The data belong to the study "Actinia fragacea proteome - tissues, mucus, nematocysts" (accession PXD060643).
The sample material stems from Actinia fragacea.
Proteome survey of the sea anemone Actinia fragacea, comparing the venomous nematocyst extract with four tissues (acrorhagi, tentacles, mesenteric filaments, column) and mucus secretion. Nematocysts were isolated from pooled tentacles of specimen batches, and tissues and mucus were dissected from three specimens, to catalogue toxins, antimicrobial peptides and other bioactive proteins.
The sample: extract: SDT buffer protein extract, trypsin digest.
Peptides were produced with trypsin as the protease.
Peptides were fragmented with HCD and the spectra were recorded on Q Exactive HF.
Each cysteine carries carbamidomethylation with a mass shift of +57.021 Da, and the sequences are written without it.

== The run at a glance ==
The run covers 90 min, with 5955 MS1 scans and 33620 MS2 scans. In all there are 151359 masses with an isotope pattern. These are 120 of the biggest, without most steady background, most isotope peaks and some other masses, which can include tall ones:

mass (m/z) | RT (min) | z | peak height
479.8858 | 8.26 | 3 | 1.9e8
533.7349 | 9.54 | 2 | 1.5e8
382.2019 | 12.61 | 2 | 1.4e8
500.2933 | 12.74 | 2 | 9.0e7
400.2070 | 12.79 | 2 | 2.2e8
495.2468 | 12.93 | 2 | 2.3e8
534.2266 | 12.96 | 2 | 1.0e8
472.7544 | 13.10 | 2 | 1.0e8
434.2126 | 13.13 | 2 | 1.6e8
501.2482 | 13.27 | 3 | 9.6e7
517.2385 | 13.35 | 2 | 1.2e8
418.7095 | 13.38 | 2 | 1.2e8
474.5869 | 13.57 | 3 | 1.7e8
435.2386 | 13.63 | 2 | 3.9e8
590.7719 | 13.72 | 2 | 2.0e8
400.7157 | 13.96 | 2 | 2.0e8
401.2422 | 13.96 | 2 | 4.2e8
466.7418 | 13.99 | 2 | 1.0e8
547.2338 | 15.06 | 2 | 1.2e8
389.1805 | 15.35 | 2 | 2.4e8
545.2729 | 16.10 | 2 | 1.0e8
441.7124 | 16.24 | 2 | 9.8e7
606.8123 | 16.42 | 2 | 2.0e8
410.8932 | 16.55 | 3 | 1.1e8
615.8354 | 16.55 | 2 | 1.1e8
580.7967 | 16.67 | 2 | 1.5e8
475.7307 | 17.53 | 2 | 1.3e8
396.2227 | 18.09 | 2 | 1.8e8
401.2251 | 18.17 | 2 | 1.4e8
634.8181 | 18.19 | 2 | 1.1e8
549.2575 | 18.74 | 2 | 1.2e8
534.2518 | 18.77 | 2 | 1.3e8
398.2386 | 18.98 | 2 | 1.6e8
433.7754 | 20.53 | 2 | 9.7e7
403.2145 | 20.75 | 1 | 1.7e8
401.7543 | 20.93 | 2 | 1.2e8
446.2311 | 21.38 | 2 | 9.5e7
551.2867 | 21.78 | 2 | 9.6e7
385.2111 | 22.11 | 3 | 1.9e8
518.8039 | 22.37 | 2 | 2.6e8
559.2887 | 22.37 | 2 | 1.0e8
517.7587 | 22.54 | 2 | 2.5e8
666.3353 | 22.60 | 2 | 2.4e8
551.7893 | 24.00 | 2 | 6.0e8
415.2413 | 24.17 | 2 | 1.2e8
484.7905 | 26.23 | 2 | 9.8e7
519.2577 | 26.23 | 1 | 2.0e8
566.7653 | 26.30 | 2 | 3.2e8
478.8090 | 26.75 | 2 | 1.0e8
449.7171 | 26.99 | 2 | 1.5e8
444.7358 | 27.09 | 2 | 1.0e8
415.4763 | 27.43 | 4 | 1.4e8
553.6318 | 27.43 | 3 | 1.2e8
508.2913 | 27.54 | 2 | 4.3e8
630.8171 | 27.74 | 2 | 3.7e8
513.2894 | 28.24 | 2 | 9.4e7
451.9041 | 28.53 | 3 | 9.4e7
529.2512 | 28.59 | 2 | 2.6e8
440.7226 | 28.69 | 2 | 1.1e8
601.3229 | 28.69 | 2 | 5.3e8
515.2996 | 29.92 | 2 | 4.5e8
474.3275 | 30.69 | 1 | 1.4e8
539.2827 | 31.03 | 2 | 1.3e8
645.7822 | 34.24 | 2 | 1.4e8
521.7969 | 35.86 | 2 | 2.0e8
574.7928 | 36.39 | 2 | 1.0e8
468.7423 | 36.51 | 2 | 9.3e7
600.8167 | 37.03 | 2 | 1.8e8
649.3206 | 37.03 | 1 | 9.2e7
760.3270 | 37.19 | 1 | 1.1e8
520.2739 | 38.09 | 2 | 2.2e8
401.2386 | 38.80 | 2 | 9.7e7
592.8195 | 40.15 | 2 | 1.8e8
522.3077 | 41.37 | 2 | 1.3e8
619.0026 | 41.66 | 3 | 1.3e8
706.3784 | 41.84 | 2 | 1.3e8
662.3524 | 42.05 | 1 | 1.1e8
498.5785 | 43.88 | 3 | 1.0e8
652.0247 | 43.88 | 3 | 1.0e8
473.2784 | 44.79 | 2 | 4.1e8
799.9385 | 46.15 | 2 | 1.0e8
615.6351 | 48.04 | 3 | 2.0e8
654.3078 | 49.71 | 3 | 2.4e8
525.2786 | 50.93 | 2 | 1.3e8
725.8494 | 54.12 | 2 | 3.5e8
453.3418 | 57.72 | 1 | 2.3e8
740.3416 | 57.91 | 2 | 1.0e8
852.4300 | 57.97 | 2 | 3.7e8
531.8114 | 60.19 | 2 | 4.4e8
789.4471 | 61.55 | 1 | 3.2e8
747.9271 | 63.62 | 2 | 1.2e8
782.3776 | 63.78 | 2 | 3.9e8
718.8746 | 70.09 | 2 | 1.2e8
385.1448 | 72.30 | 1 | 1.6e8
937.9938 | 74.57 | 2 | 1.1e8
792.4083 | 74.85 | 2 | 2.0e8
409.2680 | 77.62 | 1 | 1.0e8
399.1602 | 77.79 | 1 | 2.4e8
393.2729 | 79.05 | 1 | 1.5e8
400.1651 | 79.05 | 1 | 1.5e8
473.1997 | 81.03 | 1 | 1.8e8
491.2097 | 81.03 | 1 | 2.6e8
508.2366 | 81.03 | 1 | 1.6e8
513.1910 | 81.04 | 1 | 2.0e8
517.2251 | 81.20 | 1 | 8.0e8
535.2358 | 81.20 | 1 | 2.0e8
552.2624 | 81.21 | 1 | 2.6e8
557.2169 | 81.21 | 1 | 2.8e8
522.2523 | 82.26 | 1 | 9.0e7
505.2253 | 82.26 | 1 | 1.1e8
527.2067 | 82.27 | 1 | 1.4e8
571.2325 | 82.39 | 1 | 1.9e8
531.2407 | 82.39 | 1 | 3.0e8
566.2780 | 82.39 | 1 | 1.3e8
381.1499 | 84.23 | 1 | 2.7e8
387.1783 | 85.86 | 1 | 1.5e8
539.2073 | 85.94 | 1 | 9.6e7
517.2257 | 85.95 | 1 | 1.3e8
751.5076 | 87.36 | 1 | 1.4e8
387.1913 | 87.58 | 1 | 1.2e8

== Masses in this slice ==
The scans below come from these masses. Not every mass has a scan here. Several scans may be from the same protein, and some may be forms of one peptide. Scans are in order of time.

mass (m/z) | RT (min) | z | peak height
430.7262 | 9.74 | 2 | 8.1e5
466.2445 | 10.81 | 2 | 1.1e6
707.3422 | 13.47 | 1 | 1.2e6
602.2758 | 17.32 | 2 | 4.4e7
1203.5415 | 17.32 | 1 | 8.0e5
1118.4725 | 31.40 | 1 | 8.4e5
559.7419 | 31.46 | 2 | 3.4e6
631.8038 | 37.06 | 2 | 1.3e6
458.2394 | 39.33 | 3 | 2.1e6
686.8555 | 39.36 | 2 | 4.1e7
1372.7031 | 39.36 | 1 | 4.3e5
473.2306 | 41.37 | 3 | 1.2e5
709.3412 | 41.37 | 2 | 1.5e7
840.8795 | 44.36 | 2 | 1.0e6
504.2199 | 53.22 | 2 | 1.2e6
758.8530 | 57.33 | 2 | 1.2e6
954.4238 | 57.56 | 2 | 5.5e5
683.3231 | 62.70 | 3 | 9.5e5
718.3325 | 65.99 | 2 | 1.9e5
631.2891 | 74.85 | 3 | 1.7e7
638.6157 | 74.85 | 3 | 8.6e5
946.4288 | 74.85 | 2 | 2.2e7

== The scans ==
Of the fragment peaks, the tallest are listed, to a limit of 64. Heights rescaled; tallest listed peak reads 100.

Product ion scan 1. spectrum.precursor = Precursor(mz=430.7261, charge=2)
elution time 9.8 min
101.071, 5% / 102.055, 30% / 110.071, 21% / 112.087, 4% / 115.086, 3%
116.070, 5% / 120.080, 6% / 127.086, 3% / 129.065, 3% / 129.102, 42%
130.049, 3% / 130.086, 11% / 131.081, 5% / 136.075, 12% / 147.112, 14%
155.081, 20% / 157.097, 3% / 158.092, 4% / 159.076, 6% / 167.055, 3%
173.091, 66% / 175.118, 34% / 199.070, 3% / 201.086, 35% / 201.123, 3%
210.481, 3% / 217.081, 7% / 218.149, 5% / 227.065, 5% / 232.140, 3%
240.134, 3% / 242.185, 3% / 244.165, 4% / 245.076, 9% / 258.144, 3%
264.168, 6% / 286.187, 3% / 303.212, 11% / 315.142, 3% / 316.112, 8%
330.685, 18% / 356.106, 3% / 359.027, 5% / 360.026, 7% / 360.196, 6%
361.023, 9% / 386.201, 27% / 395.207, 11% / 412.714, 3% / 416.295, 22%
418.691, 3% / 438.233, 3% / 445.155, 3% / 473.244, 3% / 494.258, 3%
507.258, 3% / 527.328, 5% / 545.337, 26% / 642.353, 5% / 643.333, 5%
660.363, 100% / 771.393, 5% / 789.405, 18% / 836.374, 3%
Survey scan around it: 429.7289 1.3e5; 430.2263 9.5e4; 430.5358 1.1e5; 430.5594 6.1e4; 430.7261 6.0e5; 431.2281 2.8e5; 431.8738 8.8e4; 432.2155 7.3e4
Peak identities: 102.055 -> E immonium | 112.087 -> R-NH3 immonium | 158.092 -> y1-NH3+ | 173.091 -> a2+ | 175.118 -> y1+ | 201.086 -> b2+ | 217.081 -> internal-ED-CO | 227.065 -> internal-ED-H2O | 242.185 -> internal-LK | 245.076 -> internal-ED | 264.168 -> y4-H2O++ | 286.187 -> y2-NH3+ | 303.212 -> y2+ | 316.112 -> b3+ | 330.685 -> y5++ | 386.201 -> y6-H2O++ | 395.207 -> y6++ | 416.295 -> y3+ | 445.155 -> b4+ | 527.328 -> y4-H2O+ | 545.337 -> y4+ | 642.353 -> y5-H2O+ | 643.333 -> y5-NH3+ | 660.363 -> y5+ | 771.393 -> y6-H2O+ | 789.405 -> y6+
Matches:
- AEDELKR - very strong, 99%

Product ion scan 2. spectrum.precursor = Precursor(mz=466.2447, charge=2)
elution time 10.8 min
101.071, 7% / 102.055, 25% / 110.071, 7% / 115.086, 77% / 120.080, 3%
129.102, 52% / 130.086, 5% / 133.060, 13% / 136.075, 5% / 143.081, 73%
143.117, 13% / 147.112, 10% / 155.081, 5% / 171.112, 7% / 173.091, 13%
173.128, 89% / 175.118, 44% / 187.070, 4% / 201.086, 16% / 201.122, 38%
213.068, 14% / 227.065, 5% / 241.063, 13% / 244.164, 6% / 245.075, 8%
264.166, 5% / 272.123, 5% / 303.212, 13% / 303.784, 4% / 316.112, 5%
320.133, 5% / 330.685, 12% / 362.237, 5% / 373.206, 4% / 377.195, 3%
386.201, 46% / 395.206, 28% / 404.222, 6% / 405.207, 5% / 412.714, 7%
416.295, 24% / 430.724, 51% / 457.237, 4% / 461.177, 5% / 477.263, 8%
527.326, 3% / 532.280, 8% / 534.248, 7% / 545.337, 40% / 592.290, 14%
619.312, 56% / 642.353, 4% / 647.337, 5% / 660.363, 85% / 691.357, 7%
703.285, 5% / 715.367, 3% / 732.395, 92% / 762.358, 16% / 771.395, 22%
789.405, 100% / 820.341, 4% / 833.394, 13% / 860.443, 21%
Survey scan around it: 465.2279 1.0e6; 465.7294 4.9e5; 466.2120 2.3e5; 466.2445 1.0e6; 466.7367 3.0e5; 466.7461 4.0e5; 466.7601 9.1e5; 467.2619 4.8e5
Against scan 1, this peptide measures about 71.04 Da heavier. Shared peaks include scan 1's y1+, y2+, y3+, y4+, y5+, y5++, y6+ and y6++. Shifted by that mass: scan 1's b2+ to 272.123 (b3+ here).
Peak identities: 102.055 -> E immonium | 115.086 -> a2+ | 143.081 -> b2+ | 173.091 -> internal-AE-CO | 175.118 -> y1+ | 201.086 -> internal-AE | 227.065 -> internal-ED-H2O | 245.075 -> internal-ED | 264.166 -> y4-H2O++ | 272.123 -> b3+ | 303.212 -> y2+ | 316.112 -> internal-AED | 330.685 -> y5++ | 386.201 -> y6-H2O++ | 395.206 -> y6++ | 416.295 -> y3+ | 430.724 -> y7++ | 457.237 -> p-H2O++ | 527.326 -> y4-H2O+ | 545.337 -> y4+ | 642.353 -> y5-H2O+ | 660.363 -> y5+ | 771.395 -> y6-H2O+ | 789.405 -> y6+ | 860.443 -> y7+
Matches:
- AAEDELKR - very strong, 99%

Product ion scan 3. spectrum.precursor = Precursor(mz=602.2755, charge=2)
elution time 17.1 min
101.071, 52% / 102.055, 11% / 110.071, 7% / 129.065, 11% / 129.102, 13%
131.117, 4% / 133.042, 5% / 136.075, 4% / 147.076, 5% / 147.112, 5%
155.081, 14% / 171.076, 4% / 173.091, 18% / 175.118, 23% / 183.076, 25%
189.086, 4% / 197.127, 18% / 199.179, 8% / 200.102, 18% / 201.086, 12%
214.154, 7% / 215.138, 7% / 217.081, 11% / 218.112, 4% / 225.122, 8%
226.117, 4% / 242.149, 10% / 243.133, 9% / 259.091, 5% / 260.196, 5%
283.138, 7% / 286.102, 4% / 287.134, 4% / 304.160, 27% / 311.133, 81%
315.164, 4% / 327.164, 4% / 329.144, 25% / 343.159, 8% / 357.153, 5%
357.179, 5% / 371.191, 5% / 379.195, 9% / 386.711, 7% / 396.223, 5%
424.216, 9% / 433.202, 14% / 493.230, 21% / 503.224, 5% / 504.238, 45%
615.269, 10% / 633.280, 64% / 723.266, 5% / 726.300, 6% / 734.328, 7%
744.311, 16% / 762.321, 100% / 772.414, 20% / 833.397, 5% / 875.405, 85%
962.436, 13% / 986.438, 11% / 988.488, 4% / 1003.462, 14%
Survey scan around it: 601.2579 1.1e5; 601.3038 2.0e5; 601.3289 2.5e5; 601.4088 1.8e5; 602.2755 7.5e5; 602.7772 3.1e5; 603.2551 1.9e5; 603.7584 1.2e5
Peak identities: 101.071 -> Q immonium | 102.055 -> a1+ | 173.091 -> a2+ | 175.118 -> y1+ | 183.076 -> b2-H2O+ | 200.102 -> internal-AQ | 201.086 -> b2+ | 214.154 -> internal-QL-CO | 215.138 -> internal-LE-CO | 225.122 -> internal-LE-H2O | 242.149 -> internal-QL | 243.133 -> internal-LE | 259.091 -> internal-EE | 287.134 -> y2-NH3+ | 304.160 -> y2+ | 311.133 -> b3-H2O+ | 329.144 -> b3+ | 371.191 -> internal-QLE | 424.216 -> b4-H2O+ | 433.202 -> y3+ | 493.230 -> y8-H2O++ | 504.238 -> y4+ | 615.269 -> y5-H2O+ | 633.280 -> y5+ | 744.311 -> y6-H2O+ | 762.321 -> y6+ | 875.405 -> y7+ | 986.438 -> y8-NH3+ | 1003.462 -> y8+
Matches:
- EAQLEEAEER - very strong, 99%

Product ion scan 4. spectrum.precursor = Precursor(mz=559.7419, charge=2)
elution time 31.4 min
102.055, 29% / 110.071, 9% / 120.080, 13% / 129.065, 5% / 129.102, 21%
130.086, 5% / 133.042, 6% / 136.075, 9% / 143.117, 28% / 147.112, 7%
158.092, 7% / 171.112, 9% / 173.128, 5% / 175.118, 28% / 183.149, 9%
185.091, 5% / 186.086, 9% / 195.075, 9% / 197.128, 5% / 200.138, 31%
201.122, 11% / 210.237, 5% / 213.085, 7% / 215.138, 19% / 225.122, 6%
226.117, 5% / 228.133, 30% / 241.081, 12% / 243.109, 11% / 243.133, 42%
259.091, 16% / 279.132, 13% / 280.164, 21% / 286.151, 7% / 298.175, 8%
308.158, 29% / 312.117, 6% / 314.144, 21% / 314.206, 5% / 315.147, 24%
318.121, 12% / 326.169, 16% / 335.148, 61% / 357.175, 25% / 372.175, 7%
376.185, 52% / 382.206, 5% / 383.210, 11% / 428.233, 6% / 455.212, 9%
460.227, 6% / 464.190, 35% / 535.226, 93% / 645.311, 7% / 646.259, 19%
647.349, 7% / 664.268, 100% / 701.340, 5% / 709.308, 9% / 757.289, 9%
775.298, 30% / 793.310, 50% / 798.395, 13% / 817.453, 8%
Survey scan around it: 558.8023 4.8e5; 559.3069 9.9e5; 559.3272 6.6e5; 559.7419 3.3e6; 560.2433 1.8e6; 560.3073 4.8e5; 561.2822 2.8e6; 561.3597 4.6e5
Peak identities: 102.055 -> E immonium | 133.042 -> C(cam) immonium | 158.092 -> y1-NH3+ | 175.118 -> y1+ | 185.091 -> a2+ | 195.075 -> b2-H2O+ | 197.128 -> internal-TL-H2O | 213.085 -> b2+ | 215.138 -> internal-TL | 225.122 -> internal-LE-H2O | 241.081 -> internal-EE-H2O | 243.133 -> internal-LE | 259.091 -> internal-EE | 298.175 -> a3+ | 308.158 -> b3-H2O+ | 318.121 -> y2-NH3+ | 326.169 -> b3+ | 335.148 -> y2+ | 372.175 -> internal-LEE | 455.212 -> b4+ | 464.190 -> y3+ | 535.226 -> y4+ | 646.259 -> y5-H2O+ | 664.268 -> y5+ | 775.298 -> y6-H2O+ | 793.310 -> y6+
Matches:
- [-17.0265]-QTLEEAECR - very strong, 99%

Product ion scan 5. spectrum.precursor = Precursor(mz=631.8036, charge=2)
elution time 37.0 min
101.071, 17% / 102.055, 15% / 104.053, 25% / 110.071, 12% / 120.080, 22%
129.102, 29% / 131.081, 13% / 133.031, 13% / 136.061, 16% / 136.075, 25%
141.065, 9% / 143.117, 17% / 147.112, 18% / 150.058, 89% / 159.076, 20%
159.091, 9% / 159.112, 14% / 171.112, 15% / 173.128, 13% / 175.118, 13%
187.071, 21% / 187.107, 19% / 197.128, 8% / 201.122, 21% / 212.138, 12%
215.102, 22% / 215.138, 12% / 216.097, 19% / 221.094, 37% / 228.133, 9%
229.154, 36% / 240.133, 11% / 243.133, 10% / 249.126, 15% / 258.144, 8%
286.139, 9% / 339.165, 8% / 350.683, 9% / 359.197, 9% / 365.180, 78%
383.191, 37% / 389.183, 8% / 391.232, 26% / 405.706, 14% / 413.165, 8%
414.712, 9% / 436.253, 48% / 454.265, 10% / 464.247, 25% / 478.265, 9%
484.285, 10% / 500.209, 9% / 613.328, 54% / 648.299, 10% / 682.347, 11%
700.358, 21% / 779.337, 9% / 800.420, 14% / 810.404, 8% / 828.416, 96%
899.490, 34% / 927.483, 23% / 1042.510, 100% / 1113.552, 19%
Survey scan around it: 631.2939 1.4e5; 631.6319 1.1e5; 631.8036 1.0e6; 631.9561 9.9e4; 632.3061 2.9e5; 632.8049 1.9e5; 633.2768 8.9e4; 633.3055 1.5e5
Peak identities: 101.071 -> Q immonium | 102.055 -> E immonium | 104.053 -> M immonium | 150.058 -> y1+ | 159.076 -> internal-DA-CO | 187.071 -> internal-DA | 187.107 -> internal-VD-CO | 215.102 -> internal-VD | 215.138 -> internal-LE-CO | 216.097 -> internal-SQ | 221.094 -> y2+ | 228.133 -> internal-QV | 243.133 -> internal-LE | 286.139 -> internal-VDA | 350.683 -> b6++ | 405.706 -> b7-H2O++ | 414.712 -> b7++ | 464.247 -> b8++ | 484.285 -> b4+ | 613.328 -> b5+ | 682.347 -> b6-H2O+ | 700.358 -> b6+ | 800.420 -> a7+ | 810.404 -> b7-H2O+ | 828.416 -> b7+ | 899.490 -> a8+ | 927.483 -> b8+ | 1042.510 -> b9+ | 1113.552 -> b10+
Matches:
- VRDLESQVDAM - very strong, 99%

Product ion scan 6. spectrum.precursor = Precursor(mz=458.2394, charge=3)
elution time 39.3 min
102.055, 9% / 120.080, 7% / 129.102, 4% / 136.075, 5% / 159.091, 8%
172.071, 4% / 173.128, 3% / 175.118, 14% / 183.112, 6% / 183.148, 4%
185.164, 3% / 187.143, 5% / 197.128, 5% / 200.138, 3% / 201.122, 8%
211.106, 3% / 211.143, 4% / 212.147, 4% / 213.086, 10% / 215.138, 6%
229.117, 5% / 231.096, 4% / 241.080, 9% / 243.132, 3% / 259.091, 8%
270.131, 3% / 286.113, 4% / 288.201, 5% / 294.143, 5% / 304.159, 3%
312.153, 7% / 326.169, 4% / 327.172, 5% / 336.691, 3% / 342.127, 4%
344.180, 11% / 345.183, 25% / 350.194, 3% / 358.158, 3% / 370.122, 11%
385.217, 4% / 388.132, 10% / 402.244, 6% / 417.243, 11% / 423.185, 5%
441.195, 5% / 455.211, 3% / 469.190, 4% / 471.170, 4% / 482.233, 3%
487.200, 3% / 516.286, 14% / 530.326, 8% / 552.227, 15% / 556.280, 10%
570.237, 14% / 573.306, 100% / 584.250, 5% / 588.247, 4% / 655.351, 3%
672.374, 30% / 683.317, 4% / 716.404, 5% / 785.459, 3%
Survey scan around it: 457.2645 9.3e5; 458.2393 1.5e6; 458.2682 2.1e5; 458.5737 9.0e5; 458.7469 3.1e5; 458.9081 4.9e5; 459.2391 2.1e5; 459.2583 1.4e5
Peak identities: 102.055 -> a1+ | 172.071 -> internal-GN | 173.128 -> internal-VT-CO | 175.118 -> y1+ | 183.112 -> internal-VT-H2O | 187.143 -> internal-TL-CO | 197.128 -> internal-TL-H2O | 201.122 -> internal-VT | 211.106 -> internal-EV-H2O | 215.138 -> internal-TL | 229.117 -> internal-EV | 231.096 -> a2+ | 241.080 -> b2-H2O+ | 259.091 -> b2+ | 286.113 -> internal-GNN | 288.201 -> y2+ | 336.691 -> y6++ | 358.158 -> internal-EEV | 370.122 -> b3-H2O+ | 385.217 -> y3-NH3+ | 388.132 -> b3+ | 402.244 -> y3+ | 469.190 -> b4-H2O+ | 487.200 -> b4+ | 516.286 -> y4+ | 556.280 -> y5-NH3+ | 570.237 -> b5-H2O+ | 573.306 -> y5+ | 588.247 -> b5+ | 655.351 -> y6-NH3+ | 672.374 -> y6+ | 683.317 -> b6-H2O+ | 785.459 -> y7+
Matches:
- EEEVTLVGNNLR - very strong, 99%

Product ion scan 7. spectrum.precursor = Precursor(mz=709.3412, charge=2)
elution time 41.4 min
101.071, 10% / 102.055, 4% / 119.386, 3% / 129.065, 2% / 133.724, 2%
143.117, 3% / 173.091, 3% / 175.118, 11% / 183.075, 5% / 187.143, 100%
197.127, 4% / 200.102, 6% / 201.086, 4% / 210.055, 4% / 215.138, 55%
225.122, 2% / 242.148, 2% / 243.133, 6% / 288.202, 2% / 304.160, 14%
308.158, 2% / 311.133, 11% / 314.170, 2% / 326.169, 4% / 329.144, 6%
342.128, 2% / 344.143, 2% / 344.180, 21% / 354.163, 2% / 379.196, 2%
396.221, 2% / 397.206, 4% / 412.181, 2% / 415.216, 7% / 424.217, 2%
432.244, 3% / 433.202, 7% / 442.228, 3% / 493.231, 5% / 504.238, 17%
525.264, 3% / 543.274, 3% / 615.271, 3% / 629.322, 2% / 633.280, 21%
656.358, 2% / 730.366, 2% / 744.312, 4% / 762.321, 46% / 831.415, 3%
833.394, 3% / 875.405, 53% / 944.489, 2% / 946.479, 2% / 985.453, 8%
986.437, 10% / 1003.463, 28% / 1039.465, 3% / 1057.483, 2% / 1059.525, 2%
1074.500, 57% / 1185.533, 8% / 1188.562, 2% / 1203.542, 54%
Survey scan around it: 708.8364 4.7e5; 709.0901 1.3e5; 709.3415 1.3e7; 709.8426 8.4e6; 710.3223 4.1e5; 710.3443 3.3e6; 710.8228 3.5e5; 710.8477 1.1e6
Relative to scan 3, the neutral mass is about 214.13 Da heavier. Recurring here: that scan's y1+, y2+, y3+, y4+, y5+, y6+, y7+ and y8+. Shifted by that mass: that scan's b2+ to 415.216 (b4+ here), b3+ to 543.274 (b5+ here).
Peak identities: 101.071 -> Q immonium | 102.055 -> E immonium | 173.091 -> internal-EA-CO | 175.118 -> y1+ | 183.075 -> internal-EA-H2O | 187.143 -> a2+ | 197.127 -> b2-H2O+ | 200.102 -> internal-AQ | 201.086 -> internal-EA | 215.138 -> b2+ | 225.122 -> internal-LE-H2O | 242.148 -> internal-QL | 243.133 -> internal-LE | 304.160 -> y2+ | 311.133 -> internal-EAQ-H2O | 314.170 -> internal-LEA | 326.169 -> b3-H2O+ | 329.144 -> internal-EAQ | 344.180 -> b3+ | 397.206 -> b4-H2O+ | 415.216 -> b4+ | 433.202 -> y3+ | 442.228 -> internal-LEAQ | 493.231 -> y8-H2O++ | 504.238 -> y4+ | 525.264 -> b5-H2O+ | 543.274 -> b5+ | 615.271 -> y5-H2O+ | 633.280 -> y5+ | 656.358 -> b6+ | 744.312 -> y6-H2O+ | 762.321 -> y6+ | 875.405 -> y7+ | 985.453 -> y8-H2O+ | 986.437 -> y8-NH3+ | 1003.463 -> y8+ | 1057.483 -> y9-NH3+ | 1074.500 -> y9+ | 1185.533 -> y10-H2O+ | 1203.542 -> y10+
Matches:
- TLEAQLEEAEER - very strong, 99%

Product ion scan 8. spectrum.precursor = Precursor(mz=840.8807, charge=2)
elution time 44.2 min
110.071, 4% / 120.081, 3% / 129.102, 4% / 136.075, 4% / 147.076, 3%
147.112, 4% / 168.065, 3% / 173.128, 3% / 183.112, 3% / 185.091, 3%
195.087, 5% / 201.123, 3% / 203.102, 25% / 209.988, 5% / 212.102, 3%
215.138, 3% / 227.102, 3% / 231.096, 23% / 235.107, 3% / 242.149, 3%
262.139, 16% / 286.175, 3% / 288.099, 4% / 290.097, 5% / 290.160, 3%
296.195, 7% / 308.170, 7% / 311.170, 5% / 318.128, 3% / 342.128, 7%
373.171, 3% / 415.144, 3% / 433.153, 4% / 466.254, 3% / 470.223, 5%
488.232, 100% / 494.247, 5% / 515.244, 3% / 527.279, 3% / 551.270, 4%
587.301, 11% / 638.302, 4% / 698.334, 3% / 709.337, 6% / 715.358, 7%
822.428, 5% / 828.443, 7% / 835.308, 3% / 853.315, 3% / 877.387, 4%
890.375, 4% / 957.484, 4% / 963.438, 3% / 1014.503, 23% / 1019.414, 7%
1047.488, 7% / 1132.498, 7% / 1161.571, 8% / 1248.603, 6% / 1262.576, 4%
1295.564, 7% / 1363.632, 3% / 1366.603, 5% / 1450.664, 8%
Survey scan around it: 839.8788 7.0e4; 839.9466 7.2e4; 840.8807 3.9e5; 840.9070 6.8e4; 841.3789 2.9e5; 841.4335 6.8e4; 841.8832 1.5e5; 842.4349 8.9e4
Peak identities: 120.081 -> F immonium | 129.102 -> y1-H2O+ | 147.112 -> y1+ | 203.102 -> a2+ | 227.102 -> internal-PE | 231.096 -> b2+ | 235.107 -> internal-SF | 242.149 -> internal-IQ | 262.139 -> y2+ | 290.097 -> internal-SDS | 318.128 -> b3+ | 342.128 -> internal-PED | 373.171 -> y3-H2O+ | 415.144 -> b4-H2O+ | 433.153 -> b4+ | 470.223 -> y4-H2O+ | 488.232 -> y4+ | 587.301 -> y5+ | 698.334 -> y6-NH3+ | 715.358 -> y6+ | 828.443 -> y7+ | 835.308 -> b8-H2O+ | 853.315 -> b8+ | 957.484 -> y8+ | 1014.503 -> y9+ | 1161.571 -> y10+ | 1248.603 -> y11+ | 1363.632 -> y12+ | 1450.664 -> y13+
Matches:
- TESDSFGEIQVPEDK - very strong, 99%

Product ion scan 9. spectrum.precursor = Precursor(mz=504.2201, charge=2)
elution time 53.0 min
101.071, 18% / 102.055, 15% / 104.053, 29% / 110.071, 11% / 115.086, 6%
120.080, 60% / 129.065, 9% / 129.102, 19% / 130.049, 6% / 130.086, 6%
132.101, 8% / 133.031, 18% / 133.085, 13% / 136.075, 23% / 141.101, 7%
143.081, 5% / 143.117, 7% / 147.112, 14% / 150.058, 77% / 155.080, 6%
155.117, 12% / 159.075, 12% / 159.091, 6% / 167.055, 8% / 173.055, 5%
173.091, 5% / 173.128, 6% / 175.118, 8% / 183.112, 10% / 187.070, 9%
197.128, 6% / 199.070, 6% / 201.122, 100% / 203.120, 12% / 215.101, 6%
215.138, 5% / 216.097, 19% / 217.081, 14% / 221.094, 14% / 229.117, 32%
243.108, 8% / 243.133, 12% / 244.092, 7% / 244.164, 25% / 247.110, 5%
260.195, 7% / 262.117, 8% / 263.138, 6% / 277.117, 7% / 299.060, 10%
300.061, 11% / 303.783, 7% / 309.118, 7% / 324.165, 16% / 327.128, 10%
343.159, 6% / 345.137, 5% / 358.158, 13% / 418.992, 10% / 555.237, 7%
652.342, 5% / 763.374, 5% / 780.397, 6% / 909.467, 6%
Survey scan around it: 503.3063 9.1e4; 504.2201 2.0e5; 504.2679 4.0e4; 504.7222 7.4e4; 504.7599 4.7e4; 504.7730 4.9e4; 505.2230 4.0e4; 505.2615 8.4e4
Compared with scan 5, the neutral mass is about 255.17 Da lighter. Shared peaks include that scan's y1+ and y2+. Shifted by that mass: scan 5's b4+ to 229.117 (b2+ here), b5+ to 358.158 (b3+ here).
Peak identities: 101.071 -> Q immonium | 102.055 -> E immonium | 104.053 -> M immonium | 150.058 -> y1+ | 201.122 -> a2+ | 221.094 -> y2+ | 229.117 -> b2+ | 343.159 -> internal-QVD | 358.158 -> b3+ | 555.237 -> b5-H2O+
Matches:
- DLESQVDAM - strong, 95%

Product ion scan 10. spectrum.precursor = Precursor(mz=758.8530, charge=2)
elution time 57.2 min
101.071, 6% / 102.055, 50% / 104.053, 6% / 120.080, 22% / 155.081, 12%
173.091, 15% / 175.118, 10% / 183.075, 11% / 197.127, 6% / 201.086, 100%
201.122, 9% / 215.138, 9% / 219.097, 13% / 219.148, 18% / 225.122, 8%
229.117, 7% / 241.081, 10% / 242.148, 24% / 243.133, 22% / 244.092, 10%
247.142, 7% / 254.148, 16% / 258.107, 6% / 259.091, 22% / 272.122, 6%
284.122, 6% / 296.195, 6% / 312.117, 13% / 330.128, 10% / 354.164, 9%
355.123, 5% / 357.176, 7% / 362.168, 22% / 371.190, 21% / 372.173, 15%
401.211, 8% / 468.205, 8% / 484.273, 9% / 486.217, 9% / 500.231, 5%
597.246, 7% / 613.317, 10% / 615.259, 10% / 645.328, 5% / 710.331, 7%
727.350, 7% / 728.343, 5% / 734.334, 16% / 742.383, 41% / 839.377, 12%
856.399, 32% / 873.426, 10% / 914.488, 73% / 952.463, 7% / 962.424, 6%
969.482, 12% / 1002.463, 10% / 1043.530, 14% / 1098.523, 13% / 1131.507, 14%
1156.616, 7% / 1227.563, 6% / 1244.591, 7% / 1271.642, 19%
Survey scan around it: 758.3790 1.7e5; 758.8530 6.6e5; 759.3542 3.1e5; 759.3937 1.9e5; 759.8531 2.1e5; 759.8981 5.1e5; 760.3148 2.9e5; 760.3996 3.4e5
Peak identities: 101.071 -> Q immonium | 102.055 -> E immonium | 201.086 -> y2-H2O+ | 219.097 -> y2+ | 225.122 -> b2-NH3+ | 242.148 -> b2+ | 272.122 -> y3-H2O+ | 312.117 -> internal-EEA-H2O | 330.128 -> internal-EEA | 354.164 -> b3-NH3+ | 357.176 -> internal-LEN | 371.190 -> b3+ | 372.173 -> internal-ELE | 484.273 -> b4+ | 486.217 -> internal-ELEN | 500.231 -> internal-QELE | 613.317 -> b5+ | 710.331 -> b6-NH3+ | 727.350 -> b6+ | 839.377 -> b7-NH3+ | 856.399 -> b7+ | 952.463 -> b8-NH3+ | 969.482 -> b8+ | 1098.523 -> b9+ | 1227.563 -> b10+
Matches:
- LQELENELEEAEA - very strong, 99%

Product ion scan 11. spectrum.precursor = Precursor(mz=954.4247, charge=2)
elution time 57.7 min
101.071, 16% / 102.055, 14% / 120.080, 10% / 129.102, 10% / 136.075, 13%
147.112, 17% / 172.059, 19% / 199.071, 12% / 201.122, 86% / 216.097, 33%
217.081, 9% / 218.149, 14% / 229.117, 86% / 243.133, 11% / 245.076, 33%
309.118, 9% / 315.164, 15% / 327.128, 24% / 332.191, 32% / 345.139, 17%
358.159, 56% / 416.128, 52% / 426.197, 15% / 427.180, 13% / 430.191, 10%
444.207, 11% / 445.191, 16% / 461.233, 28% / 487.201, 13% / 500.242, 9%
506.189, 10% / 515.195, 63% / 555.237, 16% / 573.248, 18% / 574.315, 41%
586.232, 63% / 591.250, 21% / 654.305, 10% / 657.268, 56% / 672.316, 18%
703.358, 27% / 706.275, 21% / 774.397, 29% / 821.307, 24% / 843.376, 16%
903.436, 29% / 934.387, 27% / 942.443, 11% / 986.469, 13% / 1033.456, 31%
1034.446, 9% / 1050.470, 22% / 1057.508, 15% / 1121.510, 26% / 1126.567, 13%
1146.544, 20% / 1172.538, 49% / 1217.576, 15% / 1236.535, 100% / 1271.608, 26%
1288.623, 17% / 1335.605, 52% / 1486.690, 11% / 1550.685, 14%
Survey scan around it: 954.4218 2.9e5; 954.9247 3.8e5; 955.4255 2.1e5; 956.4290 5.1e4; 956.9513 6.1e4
Relative to scan 9, this peptide measures about 900.41 Da heavier. Recurring here: scan 9's b2+ and b3+. Moved by the same mass: scan 9's y1+ to 1050.470 (y9+ here), y2+ to 1121.510 (y10+ here).
Peak identities: 101.071 -> Q immonium | 102.055 -> E immonium | 129.102 -> y1-H2O+ | 147.112 -> y1+ | 199.071 -> internal-ES-H2O | 201.122 -> a2+ | 216.097 -> internal-SQ | 217.081 -> internal-ES | 218.149 -> y2+ | 229.117 -> b2+ | 243.133 -> internal-LE | 315.164 -> y3-NH3+ | 327.128 -> internal-ESQ-H2O | 332.191 -> y3+ | 345.139 -> internal-ESQ | 358.159 -> b3+ | 427.180 -> b4-H2O+ | 430.191 -> internal-SQVD | 444.207 -> y4-NH3+ | 445.191 -> b4+ | 461.233 -> y4+ | 555.237 -> b5-H2O+ | 573.248 -> b5+ | 574.315 -> y5+ | 654.305 -> b6-H2O+ | 672.316 -> b6+ | 703.358 -> y6+ | 774.397 -> y7+ | 903.436 -> y8+ | 986.469 -> y9-CH4SO+ | 1050.470 -> y9+ | 1057.508 -> y10-CH4SO+ | 1121.510 -> y10+ | 1172.538 -> y11-CH4SO+ | 1236.535 -> y11+ | 1271.608 -> y12-CH4SO+ | 1335.605 -> y12+ | 1486.690 -> y14-CH4SO+ | 1550.685 -> y14+
Matches:
- DLESQVDAM[+15.9949]EAELENAK - very strong, 99%

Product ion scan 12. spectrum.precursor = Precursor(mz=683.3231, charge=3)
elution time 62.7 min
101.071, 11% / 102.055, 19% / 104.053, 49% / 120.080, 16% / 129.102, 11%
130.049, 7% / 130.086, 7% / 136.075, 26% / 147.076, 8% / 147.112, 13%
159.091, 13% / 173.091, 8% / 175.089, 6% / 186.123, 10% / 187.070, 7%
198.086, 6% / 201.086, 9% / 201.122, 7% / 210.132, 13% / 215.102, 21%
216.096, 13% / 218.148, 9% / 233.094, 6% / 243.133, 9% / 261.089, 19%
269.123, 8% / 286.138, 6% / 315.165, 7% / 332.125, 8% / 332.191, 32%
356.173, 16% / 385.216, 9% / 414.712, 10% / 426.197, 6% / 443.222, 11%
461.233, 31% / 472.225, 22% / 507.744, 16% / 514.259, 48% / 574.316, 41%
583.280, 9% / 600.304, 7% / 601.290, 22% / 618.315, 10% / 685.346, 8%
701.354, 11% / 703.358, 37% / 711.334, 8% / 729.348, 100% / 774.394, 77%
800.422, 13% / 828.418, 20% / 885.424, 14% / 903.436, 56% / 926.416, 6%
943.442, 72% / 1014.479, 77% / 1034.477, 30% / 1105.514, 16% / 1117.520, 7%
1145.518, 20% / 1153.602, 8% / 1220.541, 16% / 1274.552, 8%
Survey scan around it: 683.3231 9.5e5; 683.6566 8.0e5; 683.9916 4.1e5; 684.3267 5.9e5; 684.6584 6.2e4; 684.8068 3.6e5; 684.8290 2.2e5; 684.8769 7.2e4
Relative to scan 11, this peptide measures about 140.11 Da heavier. Recurring here: scan 11's y1+, y2+, y3+, y4+, y5+, y6+, y7+ and y8+.
Peak identities: 101.071 -> Q immonium | 102.055 -> E immonium | 104.053 -> M immonium | 129.102 -> y1-H2O+ | 130.086 -> y1-NH3+ | 147.112 -> y1+ | 173.091 -> internal-EA-CO | 187.070 -> internal-DA | 198.086 -> internal-SQ-H2O | 201.086 -> internal-EA | 201.122 -> y2-NH3+ | 215.102 -> internal-VD | 216.096 -> internal-SQ | 218.148 -> y2+ | 233.094 -> internal-ME-CO | 243.133 -> internal-LE | 261.089 -> internal-ME | 286.138 -> internal-VDA | 315.165 -> y3-NH3+ | 332.125 -> internal-AME | 332.191 -> y3+ | 356.173 -> b6-H2O++ | 385.216 -> b3+ | 414.712 -> b7++ | 443.222 -> y4-H2O+ | 461.233 -> y4+ | 472.225 -> b8++ | 507.744 -> b9++ | 514.259 -> b4+ | 574.316 -> y5+ | 583.280 -> b5-H2O+ | 601.290 -> b5+ | 685.346 -> y6-H2O+ | 701.354 -> a6+ | 703.358 -> y6+ | 711.334 -> b6-H2O+ | 729.348 -> b6+ | 774.394 -> y7+ | 800.422 -> a7+ | 828.418 -> b7+ | 885.424 -> y8-H2O+ | 903.436 -> y8+ | 926.416 -> b8-NH3+ | 943.442 -> b8+ | 1014.479 -> b9+ | 1034.477 -> y9+ | 1105.514 -> y10+ | 1117.520 -> a10+ | 1145.518 -> b10+ | 1220.541 -> y11+ | 1274.552 -> b11+
Matches:
- RDLESQVDAMEAELENAK - very strong, 99%

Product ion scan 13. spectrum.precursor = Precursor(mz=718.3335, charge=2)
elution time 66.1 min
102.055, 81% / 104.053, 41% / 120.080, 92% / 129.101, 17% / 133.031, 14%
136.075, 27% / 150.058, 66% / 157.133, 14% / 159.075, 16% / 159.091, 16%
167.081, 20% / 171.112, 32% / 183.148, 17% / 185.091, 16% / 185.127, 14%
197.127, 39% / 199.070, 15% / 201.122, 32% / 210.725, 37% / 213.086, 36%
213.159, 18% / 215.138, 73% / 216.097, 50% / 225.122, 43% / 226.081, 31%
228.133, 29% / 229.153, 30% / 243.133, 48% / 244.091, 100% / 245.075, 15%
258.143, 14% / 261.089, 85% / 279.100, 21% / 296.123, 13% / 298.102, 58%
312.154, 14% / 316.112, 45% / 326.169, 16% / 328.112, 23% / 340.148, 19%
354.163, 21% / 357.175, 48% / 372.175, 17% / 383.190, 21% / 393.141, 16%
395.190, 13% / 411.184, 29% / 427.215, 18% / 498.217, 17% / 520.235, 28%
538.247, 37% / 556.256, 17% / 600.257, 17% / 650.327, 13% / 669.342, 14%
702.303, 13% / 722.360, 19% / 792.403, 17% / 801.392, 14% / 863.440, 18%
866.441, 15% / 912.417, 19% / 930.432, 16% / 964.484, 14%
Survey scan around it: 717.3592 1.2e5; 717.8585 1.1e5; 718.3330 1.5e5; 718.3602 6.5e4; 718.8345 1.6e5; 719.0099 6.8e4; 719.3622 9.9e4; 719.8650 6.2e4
Peak identities: 102.055 -> a1+ | 104.053 -> M immonium | 150.058 -> y1+ | 215.138 -> a2+ | 225.122 -> b2-H2O+ | 243.133 -> b2+ | 261.089 -> y2-H2O+ | 279.100 -> y2+ | 354.163 -> b3-H2O+ | 357.175 -> internal-LNE | 372.175 -> b3+ | 393.141 -> y3+ | 556.256 -> b5-H2O+ | 669.342 -> b6-H2O+ | 801.392 -> b7+ | 930.432 -> b8+
Matches:
- ELETTLNELNEM - very strong, 99%

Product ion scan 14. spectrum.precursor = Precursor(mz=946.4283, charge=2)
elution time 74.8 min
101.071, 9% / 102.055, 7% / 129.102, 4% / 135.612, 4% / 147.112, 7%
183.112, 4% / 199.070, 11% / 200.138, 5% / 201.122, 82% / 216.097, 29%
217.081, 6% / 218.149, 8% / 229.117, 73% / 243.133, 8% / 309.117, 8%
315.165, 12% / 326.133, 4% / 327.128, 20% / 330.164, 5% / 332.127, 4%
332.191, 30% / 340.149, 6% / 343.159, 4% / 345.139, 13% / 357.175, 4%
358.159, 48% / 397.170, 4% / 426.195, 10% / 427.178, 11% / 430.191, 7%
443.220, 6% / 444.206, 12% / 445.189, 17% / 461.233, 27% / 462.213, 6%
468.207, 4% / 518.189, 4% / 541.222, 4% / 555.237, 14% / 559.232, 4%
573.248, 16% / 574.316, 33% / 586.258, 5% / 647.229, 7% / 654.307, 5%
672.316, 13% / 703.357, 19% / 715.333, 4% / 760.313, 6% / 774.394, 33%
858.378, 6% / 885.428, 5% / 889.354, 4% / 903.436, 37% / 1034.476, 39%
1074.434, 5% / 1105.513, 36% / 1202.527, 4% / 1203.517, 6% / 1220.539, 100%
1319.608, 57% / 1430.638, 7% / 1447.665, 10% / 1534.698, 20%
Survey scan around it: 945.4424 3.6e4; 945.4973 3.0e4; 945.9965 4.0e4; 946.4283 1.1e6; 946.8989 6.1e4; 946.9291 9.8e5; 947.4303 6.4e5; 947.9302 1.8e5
Relative to scan 11, the neutral mass is about 15.99 Da lighter. Shared peaks include scan 11's y1+, y2+, y3+, y4+, y5+, y6+, y7+ and y8+. Moved by the same mass: that scan's y9+ to 1034.476, y10+ to 1105.513, y11+ to 1220.539, y12+ to 1319.608, y14+ to 1534.698.
Peak identities: 101.071 -> Q immonium | 102.055 -> E immonium | 129.102 -> y1-H2O+ | 147.112 -> y1+ | 199.070 -> internal-ES-H2O | 200.138 -> y2-H2O+ | 201.122 -> a2+ | 216.097 -> internal-SQ | 217.081 -> internal-ES | 218.149 -> y2+ | 229.117 -> b2+ | 243.133 -> internal-LE | 315.165 -> y3-NH3+ | 327.128 -> internal-ESQ-H2O | 330.164 -> a3+ | 332.127 -> internal-AME | 332.191 -> y3+ | 340.149 -> b3-H2O+ | 343.159 -> internal-QVD | 345.139 -> internal-ESQ | 357.175 -> internal-LEN | 358.159 -> b3+ | 427.178 -> b4-H2O+ | 430.191 -> internal-SQVD | 443.220 -> y4-H2O+ | 444.206 -> y4-NH3+ | 445.189 -> b4+ | 461.233 -> y4+ | 555.237 -> b5-H2O+ | 573.248 -> b5+ | 574.316 -> y5+ | 654.307 -> b6-H2O+ | 672.316 -> b6+ | 703.357 -> y6+ | 715.333 -> y13-H2O++ | 774.394 -> y7+ | 858.378 -> b8+ | 885.428 -> y8-H2O+ | 903.436 -> y8+ | 1034.476 -> y9+ | 1105.513 -> y10+ | 1202.527 -> y11-H2O+ | 1203.517 -> y11-NH3+ | 1220.539 -> y11+ | 1319.608 -> y12+ | 1430.638 -> y13-NH3+ | 1447.665 -> y13+ | 1534.698 -> y14+
Matches:
- DLESQVDAMEAELENAK - very strong, 99%

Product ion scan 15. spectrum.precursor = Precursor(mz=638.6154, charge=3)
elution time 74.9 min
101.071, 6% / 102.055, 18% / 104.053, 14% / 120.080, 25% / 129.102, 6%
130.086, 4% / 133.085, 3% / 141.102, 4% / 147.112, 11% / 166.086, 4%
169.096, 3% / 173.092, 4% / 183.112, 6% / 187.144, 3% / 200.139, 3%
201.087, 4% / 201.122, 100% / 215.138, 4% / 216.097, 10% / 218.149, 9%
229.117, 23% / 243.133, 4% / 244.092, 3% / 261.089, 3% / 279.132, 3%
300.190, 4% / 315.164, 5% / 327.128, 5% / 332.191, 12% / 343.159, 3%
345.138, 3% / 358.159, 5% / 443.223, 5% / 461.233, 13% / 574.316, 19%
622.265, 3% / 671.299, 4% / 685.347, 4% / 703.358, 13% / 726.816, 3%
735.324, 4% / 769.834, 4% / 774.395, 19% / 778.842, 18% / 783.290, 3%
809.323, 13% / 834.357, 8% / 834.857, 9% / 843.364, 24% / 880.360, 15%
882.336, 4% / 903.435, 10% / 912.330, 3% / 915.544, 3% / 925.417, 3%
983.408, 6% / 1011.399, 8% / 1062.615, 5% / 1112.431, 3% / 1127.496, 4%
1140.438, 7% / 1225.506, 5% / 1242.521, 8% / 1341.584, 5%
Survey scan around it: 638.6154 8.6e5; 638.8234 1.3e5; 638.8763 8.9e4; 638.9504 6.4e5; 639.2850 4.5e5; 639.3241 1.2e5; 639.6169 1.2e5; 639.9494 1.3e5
Compared with scan 14, the neutral mass is about 21.98 Da heavier. The peaks in common include that scan's y1+, y2+, y3+, y4+, y5+, y6+, y7+ and y8+. Moved by the same mass: that scan's b8+ to 880.360, y11+ to 1242.521, y12+ to 1341.584.
Peak identities: 101.071 -> Q immonium | 102.055 -> E immonium | 104.053 -> M immonium | 129.102 -> y1-H2O+ | 130.086 -> y1-NH3+ | 147.112 -> y1+ | 173.092 -> internal-EA-CO | 200.139 -> y2-H2O+ | 201.087 -> internal-EA | 201.122 -> a2+ | 215.138 -> internal-LE-CO | 216.097 -> internal-SQ | 218.149 -> y2+ | 229.117 -> b2+ | 243.133 -> internal-LE | 244.092 -> internal-EN | 261.089 -> internal-ME | 315.164 -> y3-NH3+ | 327.128 -> internal-ESQ-H2O | 332.191 -> y3+ | 345.138 -> internal-ESQ | 358.159 -> b3+ | 443.223 -> y4-H2O+ | 461.233 -> y4+ | 574.316 -> y5+ | 671.299 -> y12++ | 685.347 -> y6-H2O+ | 703.358 -> y6+ | 726.816 -> y13-NH3++ | 735.324 -> y13++ | 769.834 -> y14-H2O++ | 774.395 -> y7+ | 778.842 -> y14++ | 809.323 -> b7+ | 834.357 -> y15-H2O++ | 834.857 -> y15-NH3++ | 843.364 -> y15++ | 880.360 -> b8+ | 903.435 -> y8+ | 983.408 -> a9+ | 1011.399 -> b9+ | 1140.438 -> b10+ | 1225.506 -> y11-NH3+ | 1242.521 -> y11+ | 1341.584 -> y12+
Matches:
- DLESQVDAMEAELENAK, carrying a sodium ion in place of a proton (+21.982 Da) at an undetermined site - strong, 90%

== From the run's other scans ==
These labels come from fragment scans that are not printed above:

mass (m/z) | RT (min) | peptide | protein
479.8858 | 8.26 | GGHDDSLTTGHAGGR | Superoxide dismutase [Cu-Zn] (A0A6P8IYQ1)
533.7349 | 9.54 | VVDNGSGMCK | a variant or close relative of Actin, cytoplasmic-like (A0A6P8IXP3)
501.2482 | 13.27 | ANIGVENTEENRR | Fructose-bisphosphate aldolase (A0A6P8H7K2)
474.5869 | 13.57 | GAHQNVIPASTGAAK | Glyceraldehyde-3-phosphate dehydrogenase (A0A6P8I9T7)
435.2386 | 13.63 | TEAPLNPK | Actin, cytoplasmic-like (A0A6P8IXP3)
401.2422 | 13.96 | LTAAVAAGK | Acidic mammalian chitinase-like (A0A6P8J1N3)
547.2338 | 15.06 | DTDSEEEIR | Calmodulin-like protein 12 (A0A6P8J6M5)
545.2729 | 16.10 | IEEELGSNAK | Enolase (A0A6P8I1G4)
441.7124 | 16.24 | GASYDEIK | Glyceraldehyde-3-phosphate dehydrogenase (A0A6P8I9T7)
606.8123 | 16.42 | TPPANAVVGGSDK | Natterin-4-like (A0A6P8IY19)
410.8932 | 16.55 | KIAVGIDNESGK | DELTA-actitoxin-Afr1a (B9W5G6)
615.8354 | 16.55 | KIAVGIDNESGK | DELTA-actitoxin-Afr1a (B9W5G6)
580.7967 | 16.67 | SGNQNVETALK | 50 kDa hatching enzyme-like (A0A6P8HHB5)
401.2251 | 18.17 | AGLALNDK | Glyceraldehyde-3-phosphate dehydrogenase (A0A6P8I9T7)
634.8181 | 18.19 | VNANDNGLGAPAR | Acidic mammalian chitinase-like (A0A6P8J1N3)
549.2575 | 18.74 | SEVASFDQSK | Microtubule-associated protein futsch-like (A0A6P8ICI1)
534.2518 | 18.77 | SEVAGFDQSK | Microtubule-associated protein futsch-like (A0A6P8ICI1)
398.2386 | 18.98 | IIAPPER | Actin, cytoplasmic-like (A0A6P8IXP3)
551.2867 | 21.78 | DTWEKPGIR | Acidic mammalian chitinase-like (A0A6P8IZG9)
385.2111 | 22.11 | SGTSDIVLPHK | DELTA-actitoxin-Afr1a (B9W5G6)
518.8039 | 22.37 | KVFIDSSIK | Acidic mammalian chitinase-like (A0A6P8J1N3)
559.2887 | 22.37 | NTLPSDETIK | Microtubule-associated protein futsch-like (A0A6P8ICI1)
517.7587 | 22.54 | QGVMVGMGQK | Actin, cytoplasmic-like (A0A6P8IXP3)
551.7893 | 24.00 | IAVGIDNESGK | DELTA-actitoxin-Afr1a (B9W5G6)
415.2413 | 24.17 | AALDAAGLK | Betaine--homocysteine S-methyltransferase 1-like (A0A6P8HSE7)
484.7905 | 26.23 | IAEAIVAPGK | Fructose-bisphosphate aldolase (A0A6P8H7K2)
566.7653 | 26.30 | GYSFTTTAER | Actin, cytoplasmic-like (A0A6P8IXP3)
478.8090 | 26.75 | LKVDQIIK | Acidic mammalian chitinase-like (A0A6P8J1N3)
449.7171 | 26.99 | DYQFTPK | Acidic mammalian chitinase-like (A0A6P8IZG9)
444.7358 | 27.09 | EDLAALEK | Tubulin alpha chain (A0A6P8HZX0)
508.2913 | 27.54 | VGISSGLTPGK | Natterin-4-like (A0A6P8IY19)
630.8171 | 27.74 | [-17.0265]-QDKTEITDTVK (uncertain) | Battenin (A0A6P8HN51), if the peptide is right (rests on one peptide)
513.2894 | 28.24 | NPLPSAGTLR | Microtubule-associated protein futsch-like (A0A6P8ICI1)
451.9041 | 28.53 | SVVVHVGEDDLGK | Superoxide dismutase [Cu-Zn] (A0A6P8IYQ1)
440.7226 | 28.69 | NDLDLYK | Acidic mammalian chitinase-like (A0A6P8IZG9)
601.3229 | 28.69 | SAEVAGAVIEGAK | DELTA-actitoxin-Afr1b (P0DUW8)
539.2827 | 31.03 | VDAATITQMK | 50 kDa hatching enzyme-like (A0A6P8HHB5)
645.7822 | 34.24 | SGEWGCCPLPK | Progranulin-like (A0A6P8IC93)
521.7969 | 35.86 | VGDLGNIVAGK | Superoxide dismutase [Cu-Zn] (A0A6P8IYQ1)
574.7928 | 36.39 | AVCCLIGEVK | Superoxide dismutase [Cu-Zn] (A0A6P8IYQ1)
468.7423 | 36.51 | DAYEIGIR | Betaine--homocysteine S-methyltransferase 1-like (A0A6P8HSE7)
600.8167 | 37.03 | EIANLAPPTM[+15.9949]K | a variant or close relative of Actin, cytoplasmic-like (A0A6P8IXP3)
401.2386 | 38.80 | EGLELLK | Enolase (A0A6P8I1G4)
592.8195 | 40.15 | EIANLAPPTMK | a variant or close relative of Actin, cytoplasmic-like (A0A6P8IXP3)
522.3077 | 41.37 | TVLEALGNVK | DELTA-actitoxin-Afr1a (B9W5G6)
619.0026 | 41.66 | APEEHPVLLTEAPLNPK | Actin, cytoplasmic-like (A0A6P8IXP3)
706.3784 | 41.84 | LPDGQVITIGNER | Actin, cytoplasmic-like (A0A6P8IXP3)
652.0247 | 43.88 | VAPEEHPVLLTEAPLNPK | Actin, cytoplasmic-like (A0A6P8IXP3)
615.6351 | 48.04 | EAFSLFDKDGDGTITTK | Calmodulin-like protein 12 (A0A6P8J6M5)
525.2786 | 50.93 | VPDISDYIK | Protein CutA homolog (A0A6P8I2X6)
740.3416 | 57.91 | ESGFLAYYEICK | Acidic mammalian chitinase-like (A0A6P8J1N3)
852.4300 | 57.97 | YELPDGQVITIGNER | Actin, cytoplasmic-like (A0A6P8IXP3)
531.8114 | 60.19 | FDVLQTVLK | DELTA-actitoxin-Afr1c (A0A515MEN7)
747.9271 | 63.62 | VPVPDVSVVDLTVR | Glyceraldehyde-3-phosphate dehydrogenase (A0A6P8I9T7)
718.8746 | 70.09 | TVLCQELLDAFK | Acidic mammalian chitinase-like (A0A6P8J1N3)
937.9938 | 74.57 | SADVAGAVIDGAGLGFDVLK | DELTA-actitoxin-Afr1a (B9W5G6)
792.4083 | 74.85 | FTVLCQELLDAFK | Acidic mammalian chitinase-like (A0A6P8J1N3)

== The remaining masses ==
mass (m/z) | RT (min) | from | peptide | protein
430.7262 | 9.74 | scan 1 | AEDELKR | Tropomyosin-like (A0A6P8IPS3)
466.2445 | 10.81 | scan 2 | AAEDELKR | Tropomyosin-like (A0A6P8IPS3)
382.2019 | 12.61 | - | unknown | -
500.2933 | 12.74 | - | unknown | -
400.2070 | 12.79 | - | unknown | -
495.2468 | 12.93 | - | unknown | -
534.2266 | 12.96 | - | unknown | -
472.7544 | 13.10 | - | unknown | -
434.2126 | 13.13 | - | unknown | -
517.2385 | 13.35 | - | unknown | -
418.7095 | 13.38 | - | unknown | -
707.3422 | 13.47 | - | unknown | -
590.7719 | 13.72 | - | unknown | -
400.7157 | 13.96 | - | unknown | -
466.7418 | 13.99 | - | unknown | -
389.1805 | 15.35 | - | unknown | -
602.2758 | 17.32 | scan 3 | EAQLEEAEER | Tropomyosin-like (A0A6P8IPS3)
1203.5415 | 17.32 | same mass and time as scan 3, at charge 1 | EAQLEEAEER | Tropomyosin-like (A0A6P8IPS3)
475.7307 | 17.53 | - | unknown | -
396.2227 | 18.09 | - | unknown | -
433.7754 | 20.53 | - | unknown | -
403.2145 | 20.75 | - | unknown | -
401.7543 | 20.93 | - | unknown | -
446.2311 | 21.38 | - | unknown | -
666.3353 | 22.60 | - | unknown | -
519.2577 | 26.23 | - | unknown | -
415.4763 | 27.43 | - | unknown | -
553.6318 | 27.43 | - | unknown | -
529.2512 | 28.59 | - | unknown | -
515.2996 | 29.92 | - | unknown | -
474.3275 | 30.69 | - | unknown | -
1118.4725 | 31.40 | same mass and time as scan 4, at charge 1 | [-17.0265]-QTLEEAECR | Tropomyosin-like (A0A6P8IPS3)
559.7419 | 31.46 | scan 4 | [-17.0265]-QTLEEAECR | Tropomyosin-like (A0A6P8IPS3)
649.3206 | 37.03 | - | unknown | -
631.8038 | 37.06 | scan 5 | VRDLESQVDAM | Tropomyosin-like (A0A6P8IPS3)
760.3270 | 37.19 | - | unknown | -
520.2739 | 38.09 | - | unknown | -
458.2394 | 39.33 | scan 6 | EEEVTLVGNNLR | Tropomyosin-like (A0A6P8IPS3)
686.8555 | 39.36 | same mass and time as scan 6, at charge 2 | EEEVTLVGNNLR | Tropomyosin-like (A0A6P8IPS3)
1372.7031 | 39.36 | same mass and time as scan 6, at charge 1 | EEEVTLVGNNLR | Tropomyosin-like (A0A6P8IPS3)
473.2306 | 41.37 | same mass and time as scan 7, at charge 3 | TLEAQLEEAEER | Tropomyosin-like (A0A6P8IPS3)
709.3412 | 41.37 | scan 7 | TLEAQLEEAEER | Tropomyosin-like (A0A6P8IPS3)
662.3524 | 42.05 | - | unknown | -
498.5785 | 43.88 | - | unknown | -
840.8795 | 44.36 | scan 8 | TESDSFGEIQVPEDK | fumarate hydratase (A0A6P8HN98)
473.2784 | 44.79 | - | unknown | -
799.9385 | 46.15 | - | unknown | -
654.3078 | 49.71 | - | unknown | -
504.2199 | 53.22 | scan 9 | DLESQVDAM | Tropomyosin-like (A0A6P8IPS3)
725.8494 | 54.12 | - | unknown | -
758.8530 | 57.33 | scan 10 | LQELENELEEAEA | Tropomyosin-like (A0A6P8IPS3)
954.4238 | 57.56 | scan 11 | DLESQVDAM[+15.9949]EAELENAK | Tropomyosin-like (A0A6P8IPS3)
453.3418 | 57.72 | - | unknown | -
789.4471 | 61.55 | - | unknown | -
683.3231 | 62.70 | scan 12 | RDLESQVDAMEAELENAK | Tropomyosin-like (A0A6P8IPS3)
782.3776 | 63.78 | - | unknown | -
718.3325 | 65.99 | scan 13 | ELETTLNELNEM | Tropomyosin-like (A0A6P8IPS3)
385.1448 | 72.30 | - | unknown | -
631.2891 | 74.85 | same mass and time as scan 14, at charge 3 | DLESQVDAMEAELENAK | Tropomyosin-like (A0A6P8IPS3)
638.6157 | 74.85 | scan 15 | DLESQVDAMEAELENAK with a sodium ion in place of a proton (+21.982 Da) (unlocalised) | Tropomyosin-like (A0A6P8IPS3)
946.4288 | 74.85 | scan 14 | DLESQVDAMEAELENAK | Tropomyosin-like (A0A6P8IPS3)
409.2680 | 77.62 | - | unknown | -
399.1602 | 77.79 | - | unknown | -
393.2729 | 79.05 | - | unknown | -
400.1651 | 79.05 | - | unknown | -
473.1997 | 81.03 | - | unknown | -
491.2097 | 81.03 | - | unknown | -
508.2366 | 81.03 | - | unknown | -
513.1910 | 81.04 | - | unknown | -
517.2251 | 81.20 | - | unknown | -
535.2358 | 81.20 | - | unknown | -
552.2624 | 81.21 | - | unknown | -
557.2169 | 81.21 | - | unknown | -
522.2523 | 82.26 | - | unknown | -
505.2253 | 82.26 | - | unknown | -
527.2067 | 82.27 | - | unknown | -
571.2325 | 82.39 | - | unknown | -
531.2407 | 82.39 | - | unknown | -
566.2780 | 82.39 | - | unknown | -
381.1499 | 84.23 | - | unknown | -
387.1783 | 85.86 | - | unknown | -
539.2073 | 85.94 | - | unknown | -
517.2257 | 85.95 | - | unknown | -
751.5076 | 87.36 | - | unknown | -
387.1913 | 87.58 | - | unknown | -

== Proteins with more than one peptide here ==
- Scans 1, 2, 3, 4, 5, 6, 7, 9, 10, 11, 12, 13, 14 and 15: 12 peptides of Tropomyosin-like (LOC116303629, A0A6P8IPS3, Actinia tenebrosa). These scans cover residues 13-21, 24-31, 127-139, 152-163, 185-196, 204-222 and 231-242 of its 242 residues.